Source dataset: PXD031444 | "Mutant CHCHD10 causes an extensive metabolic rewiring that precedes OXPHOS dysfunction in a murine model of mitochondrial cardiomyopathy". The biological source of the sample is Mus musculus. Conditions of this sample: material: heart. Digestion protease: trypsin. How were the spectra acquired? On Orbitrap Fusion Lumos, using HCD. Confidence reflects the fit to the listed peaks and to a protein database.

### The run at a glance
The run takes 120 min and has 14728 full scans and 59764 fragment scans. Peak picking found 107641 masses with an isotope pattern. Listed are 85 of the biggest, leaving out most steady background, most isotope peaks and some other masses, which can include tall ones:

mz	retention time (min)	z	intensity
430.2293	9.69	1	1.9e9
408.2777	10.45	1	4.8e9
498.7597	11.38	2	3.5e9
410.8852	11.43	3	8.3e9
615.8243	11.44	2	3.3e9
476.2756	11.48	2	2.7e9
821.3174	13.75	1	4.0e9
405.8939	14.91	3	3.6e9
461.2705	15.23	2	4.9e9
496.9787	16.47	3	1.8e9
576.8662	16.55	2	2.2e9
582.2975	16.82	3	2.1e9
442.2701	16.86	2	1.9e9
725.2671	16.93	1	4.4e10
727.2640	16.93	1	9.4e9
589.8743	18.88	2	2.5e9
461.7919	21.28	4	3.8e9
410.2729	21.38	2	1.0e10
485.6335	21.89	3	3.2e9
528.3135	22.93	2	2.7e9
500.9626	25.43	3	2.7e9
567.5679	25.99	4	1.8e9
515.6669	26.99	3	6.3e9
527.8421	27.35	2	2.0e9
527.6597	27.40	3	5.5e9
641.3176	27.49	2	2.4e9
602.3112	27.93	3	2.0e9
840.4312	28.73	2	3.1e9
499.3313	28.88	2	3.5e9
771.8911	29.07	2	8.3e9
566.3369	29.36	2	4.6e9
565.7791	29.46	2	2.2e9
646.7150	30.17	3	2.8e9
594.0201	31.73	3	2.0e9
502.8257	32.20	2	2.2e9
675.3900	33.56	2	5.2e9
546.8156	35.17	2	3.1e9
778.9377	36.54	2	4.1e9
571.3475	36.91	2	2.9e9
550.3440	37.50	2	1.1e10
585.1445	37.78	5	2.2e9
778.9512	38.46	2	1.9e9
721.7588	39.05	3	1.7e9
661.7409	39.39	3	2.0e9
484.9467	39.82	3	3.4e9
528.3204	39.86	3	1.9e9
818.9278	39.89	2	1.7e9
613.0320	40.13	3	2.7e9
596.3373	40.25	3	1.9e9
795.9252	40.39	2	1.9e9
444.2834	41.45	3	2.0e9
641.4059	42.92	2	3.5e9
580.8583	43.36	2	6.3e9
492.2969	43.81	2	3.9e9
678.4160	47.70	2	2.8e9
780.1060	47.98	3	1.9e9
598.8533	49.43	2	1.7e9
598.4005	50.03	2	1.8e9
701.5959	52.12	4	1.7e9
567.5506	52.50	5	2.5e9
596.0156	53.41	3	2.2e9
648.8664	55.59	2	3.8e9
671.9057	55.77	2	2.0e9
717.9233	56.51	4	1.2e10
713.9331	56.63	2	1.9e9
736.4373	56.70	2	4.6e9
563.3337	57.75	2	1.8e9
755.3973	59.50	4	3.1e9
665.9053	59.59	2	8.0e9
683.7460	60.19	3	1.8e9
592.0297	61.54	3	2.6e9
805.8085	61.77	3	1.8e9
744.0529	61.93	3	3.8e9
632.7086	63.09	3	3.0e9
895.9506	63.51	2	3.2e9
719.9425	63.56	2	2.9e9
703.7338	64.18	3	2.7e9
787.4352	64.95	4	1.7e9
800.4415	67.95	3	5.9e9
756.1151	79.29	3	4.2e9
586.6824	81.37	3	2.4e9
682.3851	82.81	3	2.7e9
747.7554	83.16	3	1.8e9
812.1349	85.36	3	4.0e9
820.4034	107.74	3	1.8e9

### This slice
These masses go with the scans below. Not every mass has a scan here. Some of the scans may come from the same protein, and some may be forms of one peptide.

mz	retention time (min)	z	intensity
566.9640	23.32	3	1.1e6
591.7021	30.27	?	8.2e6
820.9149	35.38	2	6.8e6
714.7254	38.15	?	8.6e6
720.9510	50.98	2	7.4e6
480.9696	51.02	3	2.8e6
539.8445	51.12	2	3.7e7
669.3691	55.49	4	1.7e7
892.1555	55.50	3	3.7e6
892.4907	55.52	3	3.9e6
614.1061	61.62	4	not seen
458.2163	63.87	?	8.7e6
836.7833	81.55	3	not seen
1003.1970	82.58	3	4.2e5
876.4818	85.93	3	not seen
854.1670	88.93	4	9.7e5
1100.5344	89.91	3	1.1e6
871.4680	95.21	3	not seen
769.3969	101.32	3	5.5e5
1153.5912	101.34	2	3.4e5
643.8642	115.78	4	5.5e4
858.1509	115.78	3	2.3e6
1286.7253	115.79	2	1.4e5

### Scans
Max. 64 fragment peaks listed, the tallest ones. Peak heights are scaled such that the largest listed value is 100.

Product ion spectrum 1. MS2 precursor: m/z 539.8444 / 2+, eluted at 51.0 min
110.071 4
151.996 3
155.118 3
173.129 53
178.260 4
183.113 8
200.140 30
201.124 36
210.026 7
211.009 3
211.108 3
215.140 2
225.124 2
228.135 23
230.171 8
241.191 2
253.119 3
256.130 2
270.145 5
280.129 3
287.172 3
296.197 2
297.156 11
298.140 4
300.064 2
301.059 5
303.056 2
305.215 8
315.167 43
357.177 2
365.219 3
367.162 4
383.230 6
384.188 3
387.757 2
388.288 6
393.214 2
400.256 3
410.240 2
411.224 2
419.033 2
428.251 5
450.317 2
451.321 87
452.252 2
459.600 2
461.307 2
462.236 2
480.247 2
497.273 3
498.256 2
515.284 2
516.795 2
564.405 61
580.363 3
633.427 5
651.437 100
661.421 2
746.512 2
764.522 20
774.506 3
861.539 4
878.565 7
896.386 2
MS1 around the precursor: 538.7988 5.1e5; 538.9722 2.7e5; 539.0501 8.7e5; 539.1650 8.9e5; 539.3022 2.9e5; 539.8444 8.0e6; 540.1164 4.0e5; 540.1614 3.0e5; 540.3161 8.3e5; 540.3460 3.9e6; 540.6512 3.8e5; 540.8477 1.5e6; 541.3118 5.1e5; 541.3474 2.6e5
Ion assignments: 173.129 is a2, 183.113 is b2-H2O, 200.140 is int(LN-CO), 201.124 is b2, 228.135 is int(LN), 287.172 is a3, 297.156 is b3-H2O, 298.140 is b3-NH3, 305.215 is tag ion, 315.167 is b3, 400.256 is a4, 410.240 is b4-H2O, 411.224 is b4-NH3, 428.251 is b4, 451.321 is y1, 497.273 is b5-H2O, 498.256 is b5-NH3, 515.284 is b5, 564.405 is y2, 633.427 is y3-H2O, 651.437 is y3, 746.512 is y4-H2O, 764.522 is y4, 861.539 is y5-NH3, 878.565 is y5
Best match: SLNLSLK(+304.21) [0.98]
From: NADH-ubiquinone oxidoreductase chain 5 (Mtnd5, P03921)

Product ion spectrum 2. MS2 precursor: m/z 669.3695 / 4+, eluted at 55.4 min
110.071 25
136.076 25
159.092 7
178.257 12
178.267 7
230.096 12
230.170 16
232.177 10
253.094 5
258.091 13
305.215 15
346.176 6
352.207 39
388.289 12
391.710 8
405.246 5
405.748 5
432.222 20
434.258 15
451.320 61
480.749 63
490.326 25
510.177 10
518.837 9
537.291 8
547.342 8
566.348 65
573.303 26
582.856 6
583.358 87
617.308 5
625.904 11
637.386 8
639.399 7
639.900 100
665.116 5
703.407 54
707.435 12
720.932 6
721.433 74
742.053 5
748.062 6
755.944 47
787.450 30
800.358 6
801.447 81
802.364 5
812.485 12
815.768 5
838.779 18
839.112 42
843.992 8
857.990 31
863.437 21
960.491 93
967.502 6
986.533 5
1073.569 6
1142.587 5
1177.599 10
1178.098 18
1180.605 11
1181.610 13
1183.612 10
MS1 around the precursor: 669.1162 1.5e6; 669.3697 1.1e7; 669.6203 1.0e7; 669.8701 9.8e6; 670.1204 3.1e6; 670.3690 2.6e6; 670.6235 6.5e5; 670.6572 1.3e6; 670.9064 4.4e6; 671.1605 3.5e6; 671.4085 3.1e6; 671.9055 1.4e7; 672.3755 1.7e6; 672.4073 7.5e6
Ion assignments: 110.071 is immonium H, 136.076 is immonium Y, 230.096 is int(PC(+57.02)-CO), 253.094 is int(HD), 258.091 is int(PC(+57.02)), 305.215 is tag ion, 352.207 is y3++, 432.222 is y4++, 434.258 is b1, 451.320 is y1, 480.749 is y5++, 490.326 is b3++, 510.177 is int(PC(+57.02)HD), 518.837 is b4++, 537.291 is y6++, 547.342 is b2, 566.348 is y2, 583.358 is b5++, 617.308 is y7++, 639.900 is b6++, 665.116 is parent-NH3++++, 703.407 is y3, 721.433 is b7++, 742.053 is b13+++, 801.447 is b8++, 857.990 is b9++, 863.437 is y4, 960.491 is y5, 986.533 is b11++, 1073.569 is y6
Best match: (+304.21)-ELK(+304.21)GELYC(+57.02)LPC(+57.02)HDK(+304.21) [0.99]
From: LIM and senescent cell antigen-like-containing domain protein 1 (Lims1, Q99JW4) (or a close relative)

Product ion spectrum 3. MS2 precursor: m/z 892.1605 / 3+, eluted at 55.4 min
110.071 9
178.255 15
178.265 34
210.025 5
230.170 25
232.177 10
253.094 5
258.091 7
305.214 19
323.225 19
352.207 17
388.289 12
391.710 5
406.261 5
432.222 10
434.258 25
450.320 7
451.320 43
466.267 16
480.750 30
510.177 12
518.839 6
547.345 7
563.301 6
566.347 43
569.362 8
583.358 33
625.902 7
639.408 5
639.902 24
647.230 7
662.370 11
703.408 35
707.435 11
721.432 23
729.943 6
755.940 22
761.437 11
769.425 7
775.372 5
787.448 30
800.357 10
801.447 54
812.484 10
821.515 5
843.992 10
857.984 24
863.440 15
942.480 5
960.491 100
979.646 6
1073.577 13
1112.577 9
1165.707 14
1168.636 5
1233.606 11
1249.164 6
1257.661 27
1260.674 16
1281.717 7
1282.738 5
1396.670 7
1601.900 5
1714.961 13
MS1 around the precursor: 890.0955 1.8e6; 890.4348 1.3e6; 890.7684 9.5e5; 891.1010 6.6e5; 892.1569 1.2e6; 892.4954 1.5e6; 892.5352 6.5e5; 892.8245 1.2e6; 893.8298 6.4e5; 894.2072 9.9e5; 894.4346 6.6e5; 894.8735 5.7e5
Same neutral mass as scan 2, at another charge and at about the same time. Shared peaks include scan 2's y2, y3, y3++, y4, y4++, y5, y5++ and y6.
Ion assignments: 110.071 is immonium H, 253.094 is int(HD), 258.091 is int(PC(+57.02)), 305.214 is tag ion, 352.207 is y3++, 406.261 is a1, 432.222 is y4++, 434.258 is b1, 451.320 is y1, 480.750 is y5++, 510.177 is int(PC(+57.02)HD), 518.839 is b4++, 547.345 is b2, 566.347 is y2, 583.358 is b5++, 639.902 is b6++, 703.408 is y3, 721.432 is b7++, 801.447 is b8++, 857.984 is b9++, 863.440 is y4, 942.480 is y5-H2O, 960.491 is y5, 979.646 is b3, 1073.577 is y6, 1112.577 is b13++, 1165.707 is b5, 1233.606 is y7, 1396.670 is y8, 1601.900 is b8, 1714.961 is b9
Best match: (+304.21)-ELK(+304.21)GELYC(+57.02)LPC(+57.02)HDK(+304.21) [0.99]
From: LIM and senescent cell antigen-like-containing domain protein 1 (Lims1, Q99JW4) (or a close relative)

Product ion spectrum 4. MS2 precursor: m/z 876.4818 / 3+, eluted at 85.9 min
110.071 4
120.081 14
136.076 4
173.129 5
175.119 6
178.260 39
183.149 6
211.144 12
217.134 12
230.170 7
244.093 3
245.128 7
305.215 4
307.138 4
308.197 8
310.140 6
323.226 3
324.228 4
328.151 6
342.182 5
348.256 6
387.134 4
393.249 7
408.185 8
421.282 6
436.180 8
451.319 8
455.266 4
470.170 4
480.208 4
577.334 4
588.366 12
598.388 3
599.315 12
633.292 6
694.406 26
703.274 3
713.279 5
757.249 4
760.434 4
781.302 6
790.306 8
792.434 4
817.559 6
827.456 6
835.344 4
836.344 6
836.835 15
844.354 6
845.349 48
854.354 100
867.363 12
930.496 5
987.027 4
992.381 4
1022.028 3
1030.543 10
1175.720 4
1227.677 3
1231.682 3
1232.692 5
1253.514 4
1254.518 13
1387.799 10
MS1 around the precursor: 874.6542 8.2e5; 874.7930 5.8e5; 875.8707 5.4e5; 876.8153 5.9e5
Ion assignments: 120.081 is immonium F, 175.119 is y1, 217.134 is a2, 245.128 is b2, 305.215 is tag ion, 308.197 is int(PPL), 324.228 is int(PLI), 342.182 is b3, 421.282 is int(PPLI), 455.266 is b4, 588.366 is y7++, 694.406 is y9++, 817.559 is y4, 827.456 is y19+++, 987.027 is y14++, 1022.028 is y15-NH3++, 1030.543 is y15++, 1175.720 is y7, 1231.682 is y19-H2O++, 1387.799 is y9
Best match: FPPLISINENDPDLMNPIK(+304.21)R [0.99]
From: NADH-ubiquinone oxidoreductase chain 5 (Mtnd5, P03921)

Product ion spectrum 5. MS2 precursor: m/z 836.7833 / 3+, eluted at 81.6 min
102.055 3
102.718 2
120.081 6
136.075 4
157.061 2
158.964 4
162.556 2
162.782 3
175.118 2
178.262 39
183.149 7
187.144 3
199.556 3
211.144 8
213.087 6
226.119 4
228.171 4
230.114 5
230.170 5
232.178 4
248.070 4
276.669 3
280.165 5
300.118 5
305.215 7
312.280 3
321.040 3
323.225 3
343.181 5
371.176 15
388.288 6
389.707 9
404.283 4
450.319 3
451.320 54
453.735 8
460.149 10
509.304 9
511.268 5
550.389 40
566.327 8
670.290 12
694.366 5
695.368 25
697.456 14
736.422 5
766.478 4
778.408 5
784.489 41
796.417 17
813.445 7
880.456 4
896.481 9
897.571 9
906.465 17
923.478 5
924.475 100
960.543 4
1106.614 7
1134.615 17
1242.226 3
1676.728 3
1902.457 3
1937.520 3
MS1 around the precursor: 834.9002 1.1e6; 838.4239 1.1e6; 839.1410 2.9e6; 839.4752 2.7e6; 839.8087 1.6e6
Ion assignments: 102.055 is immonium E, 120.081 is immonium F, 183.149 is int(PL-CO), 211.144 is int(PL), 226.119 is int(QP), 230.114 is int(TQ), 248.070 is int(C(+57.02)S), 305.215 is tag ion, 371.176 is int(PLC(+57.02)), 451.320 is y1, 509.304 is b2, 550.389 is y2, 566.327 is b3, 695.368 is b4, 697.456 is y3, 766.478 is y4-H2O, 778.408 is b5-H2O, 784.489 is y4, 796.417 is b5, 896.481 is a6, 897.571 is y5, 906.465 is b6-H2O, 924.475 is b6, 1106.614 is a8, 1134.615 is b8
Best match: (+304.21)-GFGETQPLC(+57.02)SETISFVK(+304.21) [0.99]
From: Alpha-protein kinase 2 (Alpk2, Q91ZB0)

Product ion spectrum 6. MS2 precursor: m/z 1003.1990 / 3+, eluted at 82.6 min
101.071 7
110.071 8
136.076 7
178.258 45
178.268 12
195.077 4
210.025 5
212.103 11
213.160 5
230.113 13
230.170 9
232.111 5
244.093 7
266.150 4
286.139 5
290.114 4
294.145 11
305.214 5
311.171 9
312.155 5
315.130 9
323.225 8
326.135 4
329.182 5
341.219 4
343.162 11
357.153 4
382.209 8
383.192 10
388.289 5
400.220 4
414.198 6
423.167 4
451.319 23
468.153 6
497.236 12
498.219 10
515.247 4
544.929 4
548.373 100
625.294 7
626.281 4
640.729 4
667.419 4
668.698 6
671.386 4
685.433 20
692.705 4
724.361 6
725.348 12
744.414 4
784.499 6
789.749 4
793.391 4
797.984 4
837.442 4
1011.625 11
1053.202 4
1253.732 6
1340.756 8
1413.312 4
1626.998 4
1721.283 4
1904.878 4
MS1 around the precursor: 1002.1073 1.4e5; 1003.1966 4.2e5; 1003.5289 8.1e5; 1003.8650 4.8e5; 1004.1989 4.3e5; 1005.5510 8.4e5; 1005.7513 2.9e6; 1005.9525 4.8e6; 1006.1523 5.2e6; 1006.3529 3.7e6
Ion assignments: 101.071 is a1, 110.071 is immonium H, 136.076 is immonium Y, 212.103 is b2-H2O, 213.160 is int(VL), 230.113 is b2, 244.093 is int(DQ), 286.139 is int(VAD), 305.214 is tag ion, 311.171 is b3-H2O, 312.155 is b3-NH3, 315.130 is int(ADQ), 329.182 is b3, 341.219 is int(QVL), 343.162 is int(DQV), 357.153 is int(NQGG), 382.209 is b4-H2O, 383.192 is b4-NH3, 400.220 is b4, 414.198 is int(VADQ), 423.167 is int(YC(+57.02)V), 451.319 is y1, 468.153 is int(GSYC(+57.02)), 497.236 is b5-H2O, 498.219 is b5-NH3, 515.247 is b5, 548.373 is y2, 625.294 is b6-H2O, 626.281 is b6-NH3, 667.419 is y3-H2O, 685.433 is y3, 724.361 is b7-H2O, 725.348 is b7-NH3, 744.414 is y11++, 784.499 is y4, 837.442 is b8-H2O, 1011.625 is y7, 1253.732 is y9, 1340.756 is y10
Best match: QTVADQVLVGSYC(+57.02)VFSNQGGLVHPK(+304.21) [0.99]
From: Eukaryotic translation initiation factor 6 (Eif6, O55135)

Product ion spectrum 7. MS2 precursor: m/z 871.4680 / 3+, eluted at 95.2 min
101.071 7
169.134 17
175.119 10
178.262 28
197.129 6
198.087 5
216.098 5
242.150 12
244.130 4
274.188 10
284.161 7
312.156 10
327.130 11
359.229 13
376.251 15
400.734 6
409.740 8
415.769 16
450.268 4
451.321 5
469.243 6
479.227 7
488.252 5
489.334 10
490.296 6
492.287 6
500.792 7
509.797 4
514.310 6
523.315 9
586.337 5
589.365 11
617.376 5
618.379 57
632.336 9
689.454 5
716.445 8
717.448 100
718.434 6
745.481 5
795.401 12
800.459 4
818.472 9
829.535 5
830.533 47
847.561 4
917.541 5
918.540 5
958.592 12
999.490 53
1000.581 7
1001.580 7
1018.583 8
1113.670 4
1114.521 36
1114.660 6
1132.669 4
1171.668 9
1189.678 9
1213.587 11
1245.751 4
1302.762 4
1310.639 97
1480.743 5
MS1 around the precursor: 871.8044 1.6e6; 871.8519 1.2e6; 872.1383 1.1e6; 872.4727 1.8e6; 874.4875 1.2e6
Ion assignments: 101.071 is immonium Q, 169.134 is int(PV-CO), 175.119 is y1, 197.129 is int(PV), 198.087 is int(QS-H2O), 216.098 is int(QS), 242.150 is int(LQ), 274.188 is y2, 312.156 is int(PVD), 376.251 is b1, 489.334 is b2, 618.379 is b3, 632.336 is y5, 689.454 is a4, 717.448 is b4, 795.401 is y6, 830.533 is b5, 958.592 is b6, 999.490 is y8, 1114.521 is y9, 1171.668 is b9-H2O, 1189.678 is b9, 1213.587 is y10, 1302.762 is b10, 1310.639 is y11, 1480.743 is y13
Best match: (+304.21)-AIEVLQSSGLPVDGFYTQEVR [0.99]
From: Cancer-related nucleoside-triphosphatase homolog (Ntpcr, Q9CQA9)

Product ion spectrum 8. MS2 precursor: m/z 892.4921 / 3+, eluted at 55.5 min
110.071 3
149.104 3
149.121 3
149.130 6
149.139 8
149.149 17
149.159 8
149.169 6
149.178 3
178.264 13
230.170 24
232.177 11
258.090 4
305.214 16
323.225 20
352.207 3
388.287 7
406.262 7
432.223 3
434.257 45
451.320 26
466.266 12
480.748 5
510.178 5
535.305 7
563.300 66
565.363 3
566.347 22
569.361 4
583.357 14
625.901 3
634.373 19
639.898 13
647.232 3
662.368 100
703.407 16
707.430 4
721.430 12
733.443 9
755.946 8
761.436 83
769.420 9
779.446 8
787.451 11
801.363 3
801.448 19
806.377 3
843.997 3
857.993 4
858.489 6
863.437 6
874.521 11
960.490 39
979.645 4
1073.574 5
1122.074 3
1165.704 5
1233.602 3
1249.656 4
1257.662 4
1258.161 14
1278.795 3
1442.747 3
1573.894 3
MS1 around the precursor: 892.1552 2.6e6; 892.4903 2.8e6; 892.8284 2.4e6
Ion assignments: 110.071 is immonium H, 305.214 is tag ion, 352.207 is y3++, 406.262 is a1, 432.223 is y4++, 434.257 is b1, 451.320 is y1, 480.748 is y5++, 510.178 is int(PC(+57.02)HD), 566.347 is y2, 583.357 is b5++, 639.898 is b6++, 703.407 is y3, 721.430 is b7++, 801.448 is b8++, 857.993 is b9++, 858.489 is b9++ isotope, 863.437 is y4, 960.490 is y5, 979.645 is b3, 1073.574 is y6, 1165.704 is b5, 1233.602 is y7, 1278.795 is b6
Best match: (+304.21)-ELK(+304.21)GELYC(+57.02)LPC(+57.02)HDK(+304.21) with an M+1 precursor [0.99]
From: LIM and senescent cell antigen-like-containing domain protein 1 (Lims1, Q99JW4) (or a close relative)

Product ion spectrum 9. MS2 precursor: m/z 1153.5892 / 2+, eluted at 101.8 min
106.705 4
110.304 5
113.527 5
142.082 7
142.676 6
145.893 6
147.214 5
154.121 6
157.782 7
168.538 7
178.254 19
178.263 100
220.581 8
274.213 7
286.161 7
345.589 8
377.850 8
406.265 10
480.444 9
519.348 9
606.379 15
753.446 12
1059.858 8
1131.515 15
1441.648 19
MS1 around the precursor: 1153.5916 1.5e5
Ion assignments: 406.265 is b1, 519.348 is b2, 606.379 is b3, 753.446 is b4, 1131.515 is y9
Best match: (+304.21)-TISFIPPDGEFELMSYR [0.90]
From: AP-1 complex subunit mu-1 (Ap1m1, P35585)

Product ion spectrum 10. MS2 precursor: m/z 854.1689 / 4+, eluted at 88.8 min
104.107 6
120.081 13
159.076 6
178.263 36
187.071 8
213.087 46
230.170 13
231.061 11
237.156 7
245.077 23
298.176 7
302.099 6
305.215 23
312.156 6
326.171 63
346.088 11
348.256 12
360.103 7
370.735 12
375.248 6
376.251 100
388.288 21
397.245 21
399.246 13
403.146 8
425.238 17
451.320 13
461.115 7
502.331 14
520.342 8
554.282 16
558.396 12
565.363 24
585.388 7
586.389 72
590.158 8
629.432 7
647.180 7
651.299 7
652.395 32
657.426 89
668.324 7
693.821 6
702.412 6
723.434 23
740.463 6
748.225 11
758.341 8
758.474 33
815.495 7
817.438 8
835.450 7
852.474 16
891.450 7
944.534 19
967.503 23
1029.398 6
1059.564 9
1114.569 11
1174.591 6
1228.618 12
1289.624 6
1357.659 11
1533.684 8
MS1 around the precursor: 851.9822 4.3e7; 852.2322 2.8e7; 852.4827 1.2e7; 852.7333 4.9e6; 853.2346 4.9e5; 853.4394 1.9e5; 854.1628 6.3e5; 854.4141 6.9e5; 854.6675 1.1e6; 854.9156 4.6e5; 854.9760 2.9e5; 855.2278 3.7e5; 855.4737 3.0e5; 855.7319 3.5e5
Ion assignments: 120.081 is immonium F, 159.076 is int(TG), 187.071 is int(GE), 213.087 is int(PD), 231.061 is int(DD), 245.077 is int(ED), 302.099 is int(GED), 305.215 is tag ion, 312.156 is int(VPD), 326.171 is int(EVP), 346.088 is int(DDD), 348.256 is a1, 360.103 is int(EDD), 376.251 is b1, 403.146 is int(TGED), 425.238 is int(VPDL), 461.115 is int(DDDD), 502.331 is int(SK(+304.21)-H2O), 520.342 is int(SK(+304.21)), 554.282 is int(PDLVE), 558.396 is a3, 565.363 is y2, 586.389 is b3, 629.432 is a4, 652.395 is y3, 657.426 is b4, 668.324 is int(PDLVEN), 723.434 is y4, 740.463 is b5-H2O, 758.474 is b5, 815.495 is b6, 835.450 is y5-NH3, 852.474 is y5, 891.450 is y13++, 944.534 is b7, 967.503 is y6, 1059.564 is b8, 1114.569 is y7, 1174.591 is b9, 1228.618 is y8, 1289.624 is b10, 1357.659 is y9, 1533.684 is b12
Best match: (+304.21)-APLATGEDDDDEVPDLVENFDEASK(+304.21)N [0.99]
From: Transcription factor BTF3 (Btf3, Q64152)

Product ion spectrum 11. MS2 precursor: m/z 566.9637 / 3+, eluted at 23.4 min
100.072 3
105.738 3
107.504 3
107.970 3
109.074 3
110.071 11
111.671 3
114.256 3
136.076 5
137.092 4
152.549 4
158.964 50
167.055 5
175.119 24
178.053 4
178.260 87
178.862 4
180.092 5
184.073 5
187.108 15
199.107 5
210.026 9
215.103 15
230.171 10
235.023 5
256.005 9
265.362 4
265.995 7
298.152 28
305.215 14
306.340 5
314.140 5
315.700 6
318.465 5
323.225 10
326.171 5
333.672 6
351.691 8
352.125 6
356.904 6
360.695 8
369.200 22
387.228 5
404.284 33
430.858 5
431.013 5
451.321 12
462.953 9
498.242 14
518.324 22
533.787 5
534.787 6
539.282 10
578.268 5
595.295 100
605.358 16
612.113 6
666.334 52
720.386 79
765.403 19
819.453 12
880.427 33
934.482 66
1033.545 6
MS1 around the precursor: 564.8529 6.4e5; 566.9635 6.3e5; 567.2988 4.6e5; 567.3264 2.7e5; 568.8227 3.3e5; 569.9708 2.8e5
Ion assignments: 110.071 is immonium H, 175.119 is y1, 187.108 is int(DV-CO), 215.103 is int(DV), 298.152 is y5++, 305.215 is tag ion, 333.672 is y6++, 369.200 is y3, 404.284 is b1, 498.242 is y4, 518.324 is b2, 578.268 is y5-NH3, 595.295 is y5, 605.358 is b3, 666.334 is y6, 720.386 is b4, 765.403 is y7, 819.453 is b5, 880.427 is y8, 934.482 is b6, 1033.545 is b7
Best match: (+304.21)-VNSDVDVAPEGHR [0.99]
From: Multimerin-2 (Mmrn2, A6H6E2)

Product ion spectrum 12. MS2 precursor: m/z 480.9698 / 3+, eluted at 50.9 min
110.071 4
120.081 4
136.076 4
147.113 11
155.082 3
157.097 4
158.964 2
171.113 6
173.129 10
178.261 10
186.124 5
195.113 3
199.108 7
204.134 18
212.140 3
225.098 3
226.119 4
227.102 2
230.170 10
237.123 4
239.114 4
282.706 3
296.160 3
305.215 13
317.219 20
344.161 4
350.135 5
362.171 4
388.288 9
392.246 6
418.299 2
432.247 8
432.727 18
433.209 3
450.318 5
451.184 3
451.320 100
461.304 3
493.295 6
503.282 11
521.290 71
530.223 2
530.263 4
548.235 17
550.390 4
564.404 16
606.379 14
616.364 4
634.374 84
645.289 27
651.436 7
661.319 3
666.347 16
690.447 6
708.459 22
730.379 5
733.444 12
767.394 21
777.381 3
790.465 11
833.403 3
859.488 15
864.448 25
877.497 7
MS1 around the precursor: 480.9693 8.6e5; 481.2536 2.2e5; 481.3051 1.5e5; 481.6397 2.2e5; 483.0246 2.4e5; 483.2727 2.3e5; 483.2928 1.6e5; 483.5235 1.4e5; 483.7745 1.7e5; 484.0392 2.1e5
Ion assignments: 157.097 is int(VG), 282.706 is y2++, 305.215 is tag ion, 317.219 is y3-H2O++, 392.246 is b1, 451.320 is y1, 493.295 is a2, 503.282 is b2-H2O, 521.290 is b2, 564.404 is y2, 606.379 is a3, 616.364 is b3-H2O, 634.374 is b3, 651.436 is y3, 690.447 is y4-H2O, 708.459 is y4, 733.444 is b4, 790.465 is b5, 859.488 is b6-H2O, 877.497 is b6
Best match: (+304.21)-SEIVGSIK(+304.21) [0.99]
From: AP-1 complex subunit mu-1 (Ap1m1, P35585)

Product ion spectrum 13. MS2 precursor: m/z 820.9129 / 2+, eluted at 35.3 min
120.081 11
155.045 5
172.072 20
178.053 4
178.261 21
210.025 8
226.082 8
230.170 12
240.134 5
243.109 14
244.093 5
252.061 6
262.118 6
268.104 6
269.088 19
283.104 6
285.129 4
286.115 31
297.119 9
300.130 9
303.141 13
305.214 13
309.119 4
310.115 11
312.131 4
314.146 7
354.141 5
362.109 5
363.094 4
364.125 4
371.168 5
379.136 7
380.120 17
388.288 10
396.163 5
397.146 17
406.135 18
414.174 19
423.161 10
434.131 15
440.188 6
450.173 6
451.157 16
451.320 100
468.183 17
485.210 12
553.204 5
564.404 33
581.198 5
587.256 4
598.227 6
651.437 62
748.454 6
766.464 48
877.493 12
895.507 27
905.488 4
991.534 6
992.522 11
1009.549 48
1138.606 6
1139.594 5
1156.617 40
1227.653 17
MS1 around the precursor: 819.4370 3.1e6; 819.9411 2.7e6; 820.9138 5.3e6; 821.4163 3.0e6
Ion assignments: 120.081 is immonium F, 155.045 is b2-NH3, 172.072 is b2, 226.082 is int(NE-H2O), 243.109 is int(NQ), 244.093 is int(NE), 262.118 is int(FN), 268.104 is b3-H2O, 269.088 is b3-NH3, 286.115 is b3, 300.130 is int(GNQ), 305.214 is tag ion, 314.146 is int(NQA), 371.168 is int(GNQA), 396.163 is b4-H2O, 397.146 is b4-NH3, 414.174 is b4, 451.320 is y1, 468.183 is b5-NH3, 485.210 is b5, 564.404 is y2, 651.437 is y3, 748.454 is y4-H2O, 766.464 is y4, 877.493 is y5-H2O, 895.507 is y5, 991.534 is y6-H2O, 992.522 is y6-NH3, 1009.549 is y6, 1138.606 is y7-H2O, 1139.594 is y7-NH3, 1156.617 is y7, 1227.653 is y8
Best match: NGNQAFNEDSLK(+304.21) [0.99]
From: Ragulator complex protein LAMTOR2 (Lamtor2, Q9JHS3)

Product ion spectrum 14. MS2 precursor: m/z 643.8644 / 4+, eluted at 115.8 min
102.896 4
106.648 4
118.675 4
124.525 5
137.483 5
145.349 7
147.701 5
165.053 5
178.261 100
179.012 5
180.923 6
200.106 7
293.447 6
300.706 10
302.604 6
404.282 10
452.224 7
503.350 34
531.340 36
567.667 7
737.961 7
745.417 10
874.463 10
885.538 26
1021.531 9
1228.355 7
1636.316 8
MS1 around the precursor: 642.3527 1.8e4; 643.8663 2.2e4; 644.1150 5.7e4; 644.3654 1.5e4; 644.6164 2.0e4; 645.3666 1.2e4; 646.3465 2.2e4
Ion assignments: 404.282 is b1, 503.350 is b2, 745.417 is y7, 874.463 is y8, 885.538 is b6, 1021.531 is y9
Best match: (+304.21)-VVPVADIITPNQFEAELLSGR [0.90]
From: Pyridoxal kinase (Pdxk, Q8K183)

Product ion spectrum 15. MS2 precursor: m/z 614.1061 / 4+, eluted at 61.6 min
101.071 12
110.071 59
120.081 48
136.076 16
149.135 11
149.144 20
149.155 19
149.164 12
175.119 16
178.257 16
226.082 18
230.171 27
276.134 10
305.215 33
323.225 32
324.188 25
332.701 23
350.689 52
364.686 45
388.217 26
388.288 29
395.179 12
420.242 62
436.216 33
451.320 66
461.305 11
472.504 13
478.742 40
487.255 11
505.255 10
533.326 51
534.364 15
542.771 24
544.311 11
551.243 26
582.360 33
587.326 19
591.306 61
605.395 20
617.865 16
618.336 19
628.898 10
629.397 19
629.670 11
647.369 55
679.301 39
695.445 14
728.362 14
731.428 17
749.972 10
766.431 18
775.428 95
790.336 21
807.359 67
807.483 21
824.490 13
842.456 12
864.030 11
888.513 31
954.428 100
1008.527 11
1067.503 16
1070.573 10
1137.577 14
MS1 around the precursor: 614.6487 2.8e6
Ion assignments: 101.071 is immonium Q, 110.071 is immonium H, 305.215 is tag ion, 364.686 is b4++, 451.320 is y1, 478.742 is b6++, 542.771 is b7++, 582.360 is y2, 591.306 is b3, 628.898 is y5++, 695.445 is y3, 728.362 is b4, 824.490 is y4, 1067.503 is b7-NH3
Best match: (+304.21)-GNDHLDQLK(+304.21)EIMK(+304.21) [0.99]
From: Mitogen-activated protein kinase 12 (Mapk12, O08911)

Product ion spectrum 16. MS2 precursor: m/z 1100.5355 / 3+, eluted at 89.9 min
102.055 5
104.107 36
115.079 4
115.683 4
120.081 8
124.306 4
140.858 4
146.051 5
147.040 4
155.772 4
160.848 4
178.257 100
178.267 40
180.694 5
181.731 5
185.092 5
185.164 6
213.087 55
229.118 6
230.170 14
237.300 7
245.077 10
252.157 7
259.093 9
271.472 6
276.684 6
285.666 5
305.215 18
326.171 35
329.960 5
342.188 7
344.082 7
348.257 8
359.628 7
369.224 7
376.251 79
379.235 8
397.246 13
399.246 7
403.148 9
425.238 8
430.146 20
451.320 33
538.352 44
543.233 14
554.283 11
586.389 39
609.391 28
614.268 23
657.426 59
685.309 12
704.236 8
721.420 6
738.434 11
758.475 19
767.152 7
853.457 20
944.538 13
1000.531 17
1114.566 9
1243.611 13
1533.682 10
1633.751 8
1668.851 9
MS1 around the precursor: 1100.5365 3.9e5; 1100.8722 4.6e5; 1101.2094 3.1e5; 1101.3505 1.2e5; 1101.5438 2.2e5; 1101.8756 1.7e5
Relative to scan 10, this peptide measures about 114.06 Da lighter. Shared peaks include scan 10's b1, b3, b4, b5, b7 and b12. Moved by the same mass: that scan's y6 to 853.457 (y5 here), y8 to 1114.566 (y7 here), y9 to 1243.611 (y8 here).
Ion assignments: 102.055 is immonium E, 120.081 is immonium F, 185.092 is int(PD-CO), 213.087 is int(PD), 229.118 is int(EV), 245.077 is int(ED), 305.215 is tag ion, 326.171 is int(EVP), 348.257 is a1, 376.251 is b1, 403.148 is int(TGED), 425.238 is int(VPDL), 451.320 is y1, 538.352 is y2, 554.283 is int(PDLVE), 586.389 is b3, 609.391 is y3, 657.426 is b4, 738.434 is y4, 758.475 is b5, 853.457 is y5, 944.538 is b7, 1000.531 is y6, 1114.566 is y7, 1243.611 is y8, 1533.682 is b12
Best match: (+304.21)-APLATGEDDDDEVPDLVENFDEASK(+304.21) [0.99]
From: Transcription factor BTF3 (Btf3, Q64152)

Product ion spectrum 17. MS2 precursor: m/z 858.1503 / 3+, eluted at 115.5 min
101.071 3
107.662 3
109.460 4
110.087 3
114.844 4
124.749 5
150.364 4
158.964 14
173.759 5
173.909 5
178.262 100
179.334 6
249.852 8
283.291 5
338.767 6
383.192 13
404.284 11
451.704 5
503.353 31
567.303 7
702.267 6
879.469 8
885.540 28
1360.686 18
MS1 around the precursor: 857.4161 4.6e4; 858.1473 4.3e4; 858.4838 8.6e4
Same neutral mass as scan 14, at another charge and at about the same time. Recurring here: that scan's b1, b2 and b6.
Ion assignments: 101.071 is immonium Q, 383.192 is int(PVAD), 404.284 is b1, 503.353 is b2, 885.540 is b6, 1360.686 is y12
Best match: (+304.21)-VVPVADIITPNQFEAELLSGR [0.60]; or other [0.40]
From: Pyridoxal kinase (Pdxk, Q8K183), if the peptide is right

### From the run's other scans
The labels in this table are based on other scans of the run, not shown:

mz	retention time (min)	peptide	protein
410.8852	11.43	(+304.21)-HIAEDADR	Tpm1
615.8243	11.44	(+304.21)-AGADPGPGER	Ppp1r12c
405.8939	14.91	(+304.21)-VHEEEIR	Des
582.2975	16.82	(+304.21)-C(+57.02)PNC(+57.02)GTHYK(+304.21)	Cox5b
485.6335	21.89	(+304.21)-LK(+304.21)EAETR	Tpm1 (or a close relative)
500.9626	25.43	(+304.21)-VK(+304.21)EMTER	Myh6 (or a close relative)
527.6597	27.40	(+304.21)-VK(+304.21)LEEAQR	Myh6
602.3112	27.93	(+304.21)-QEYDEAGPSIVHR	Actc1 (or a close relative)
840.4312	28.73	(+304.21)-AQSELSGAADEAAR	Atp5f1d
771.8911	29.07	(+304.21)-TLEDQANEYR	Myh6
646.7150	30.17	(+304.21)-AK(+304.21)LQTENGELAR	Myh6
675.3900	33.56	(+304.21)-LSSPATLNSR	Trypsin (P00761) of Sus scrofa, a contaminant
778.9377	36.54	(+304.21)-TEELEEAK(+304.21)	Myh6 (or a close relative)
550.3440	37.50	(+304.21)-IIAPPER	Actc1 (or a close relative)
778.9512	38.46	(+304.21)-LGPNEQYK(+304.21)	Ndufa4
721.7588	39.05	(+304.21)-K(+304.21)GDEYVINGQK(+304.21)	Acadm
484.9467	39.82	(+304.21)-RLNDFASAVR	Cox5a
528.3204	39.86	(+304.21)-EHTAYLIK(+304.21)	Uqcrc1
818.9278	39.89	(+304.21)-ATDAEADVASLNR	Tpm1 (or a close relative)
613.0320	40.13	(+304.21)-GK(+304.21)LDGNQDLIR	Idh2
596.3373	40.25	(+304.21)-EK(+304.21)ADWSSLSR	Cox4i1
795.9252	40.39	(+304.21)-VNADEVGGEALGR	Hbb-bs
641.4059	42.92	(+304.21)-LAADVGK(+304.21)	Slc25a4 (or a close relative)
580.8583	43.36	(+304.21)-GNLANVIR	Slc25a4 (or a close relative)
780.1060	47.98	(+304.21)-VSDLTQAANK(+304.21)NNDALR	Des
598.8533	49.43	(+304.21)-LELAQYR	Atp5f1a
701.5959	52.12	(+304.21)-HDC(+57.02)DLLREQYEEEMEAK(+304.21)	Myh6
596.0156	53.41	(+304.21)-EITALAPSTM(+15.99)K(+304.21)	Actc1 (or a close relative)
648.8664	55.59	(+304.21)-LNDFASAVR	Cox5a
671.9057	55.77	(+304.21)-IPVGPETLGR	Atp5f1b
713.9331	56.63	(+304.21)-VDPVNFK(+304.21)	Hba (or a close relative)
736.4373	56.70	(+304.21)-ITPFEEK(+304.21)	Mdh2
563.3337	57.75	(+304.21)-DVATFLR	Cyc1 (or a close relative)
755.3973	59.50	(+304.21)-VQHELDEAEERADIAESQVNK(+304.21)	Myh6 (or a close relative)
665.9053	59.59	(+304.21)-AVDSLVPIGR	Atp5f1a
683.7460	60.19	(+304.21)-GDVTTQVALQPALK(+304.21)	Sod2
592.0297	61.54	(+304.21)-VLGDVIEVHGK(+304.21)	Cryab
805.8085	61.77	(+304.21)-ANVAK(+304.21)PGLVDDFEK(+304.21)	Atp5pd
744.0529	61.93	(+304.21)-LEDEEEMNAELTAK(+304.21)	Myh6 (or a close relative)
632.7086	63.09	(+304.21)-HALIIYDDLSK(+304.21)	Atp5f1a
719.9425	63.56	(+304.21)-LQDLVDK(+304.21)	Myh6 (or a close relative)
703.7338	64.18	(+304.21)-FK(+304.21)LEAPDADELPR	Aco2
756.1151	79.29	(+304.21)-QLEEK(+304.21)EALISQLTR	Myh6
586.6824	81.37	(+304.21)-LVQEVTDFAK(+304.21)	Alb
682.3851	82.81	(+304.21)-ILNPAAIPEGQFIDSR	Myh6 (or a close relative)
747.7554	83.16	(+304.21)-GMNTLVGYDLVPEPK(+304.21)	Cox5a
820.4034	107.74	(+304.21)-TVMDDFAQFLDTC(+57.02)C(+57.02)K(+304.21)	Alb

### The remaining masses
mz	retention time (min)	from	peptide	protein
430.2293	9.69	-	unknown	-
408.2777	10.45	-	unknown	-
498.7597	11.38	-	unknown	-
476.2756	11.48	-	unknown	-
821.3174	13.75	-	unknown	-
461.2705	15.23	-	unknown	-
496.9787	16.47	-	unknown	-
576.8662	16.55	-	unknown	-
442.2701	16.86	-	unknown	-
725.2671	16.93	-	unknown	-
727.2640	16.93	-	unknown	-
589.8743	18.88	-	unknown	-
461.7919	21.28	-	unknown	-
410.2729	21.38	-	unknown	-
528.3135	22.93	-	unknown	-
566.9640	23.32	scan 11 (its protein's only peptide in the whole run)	(+304.21)-VNSDVDVAPEGHR	Mmrn2 (rests on one peptide)
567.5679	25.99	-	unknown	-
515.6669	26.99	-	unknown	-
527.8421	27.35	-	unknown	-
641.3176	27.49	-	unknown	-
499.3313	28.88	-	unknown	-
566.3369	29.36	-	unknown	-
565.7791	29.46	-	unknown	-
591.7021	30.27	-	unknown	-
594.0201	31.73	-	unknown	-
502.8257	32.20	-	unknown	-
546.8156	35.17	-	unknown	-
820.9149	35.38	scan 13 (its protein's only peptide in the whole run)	NGNQAFNEDSLK(+304.21)	Lamtor2 (rests on one peptide)
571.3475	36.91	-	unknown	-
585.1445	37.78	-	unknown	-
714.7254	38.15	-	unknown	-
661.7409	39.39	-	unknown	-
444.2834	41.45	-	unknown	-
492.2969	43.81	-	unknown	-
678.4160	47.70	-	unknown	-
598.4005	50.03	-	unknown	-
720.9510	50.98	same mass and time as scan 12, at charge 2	(+304.21)-SEIVGSIK(+304.21)	Ap1m1
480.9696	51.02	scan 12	(+304.21)-SEIVGSIK(+304.21)	Ap1m1
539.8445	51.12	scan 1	SLNLSLK(+304.21)	Mtnd5
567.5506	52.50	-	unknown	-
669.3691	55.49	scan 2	(+304.21)-ELK(+304.21)GELYC(+57.02)LPC(+57.02)HDK(+304.21)	Lims1 (or a close relative)
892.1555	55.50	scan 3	(+304.21)-ELK(+304.21)GELYC(+57.02)LPC(+57.02)HDK(+304.21)	Lims1 (or a close relative)
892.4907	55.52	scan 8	(+304.21)-ELK(+304.21)GELYC(+57.02)LPC(+57.02)HDK(+304.21) with an M+1 precursor	Lims1 (or a close relative)
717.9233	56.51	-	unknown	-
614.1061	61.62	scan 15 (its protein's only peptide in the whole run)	(+304.21)-GNDHLDQLK(+304.21)EIMK(+304.21)	Mapk12 (rests on one peptide)
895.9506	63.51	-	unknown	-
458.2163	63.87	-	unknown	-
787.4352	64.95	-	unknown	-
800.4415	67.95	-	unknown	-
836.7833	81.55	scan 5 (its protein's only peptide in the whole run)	(+304.21)-GFGETQPLC(+57.02)SETISFVK(+304.21)	Alpk2 (rests on one peptide)
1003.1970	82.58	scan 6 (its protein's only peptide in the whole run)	QTVADQVLVGSYC(+57.02)VFSNQGGLVHPK(+304.21)	Eif6 (rests on one peptide)
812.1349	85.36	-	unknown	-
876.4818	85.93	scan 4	FPPLISINENDPDLMNPIK(+304.21)R	Mtnd5
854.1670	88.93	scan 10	(+304.21)-APLATGEDDDDEVPDLVENFDEASK(+304.21)N	Btf3
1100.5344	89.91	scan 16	(+304.21)-APLATGEDDDDEVPDLVENFDEASK(+304.21)	Btf3
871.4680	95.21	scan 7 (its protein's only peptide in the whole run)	(+304.21)-AIEVLQSSGLPVDGFYTQEVR	Ntpcr (rests on one peptide)
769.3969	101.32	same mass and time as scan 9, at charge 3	(+304.21)-TISFIPPDGEFELMSYR	Ap1m1
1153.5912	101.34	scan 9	(+304.21)-TISFIPPDGEFELMSYR	Ap1m1
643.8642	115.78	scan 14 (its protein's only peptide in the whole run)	(+304.21)-VVPVADIITPNQFEAELLSGR	Pdxk (rests on one peptide)
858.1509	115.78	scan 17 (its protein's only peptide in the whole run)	(+304.21)-VVPVADIITPNQFEAELLSGR (uncertain)	Pdxk, if the peptide is right (rests on one peptide)
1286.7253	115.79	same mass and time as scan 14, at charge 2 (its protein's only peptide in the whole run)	(+304.21)-VVPVADIITPNQFEAELLSGR	Pdxk (rests on one peptide)

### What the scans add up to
- Scans 1 and 4: 2 peptides of NADH-ubiquinone oxidoreductase chain 5 (Mtnd5, P03921). These scans cover residues 437-456 and 541-547 of its 607 residues.
- Scans 9 and 12: 2 peptides of AP-1 complex subunit mu-1 (Ap1m1, P35585). These scans cover residues 192-199 and 252-268 of its 423 residues.
- Scans 10 and 16: 2 peptides of Transcription factor BTF3 (Btf3, Q64152). These scans cover residues 176-201 of its 204 residues.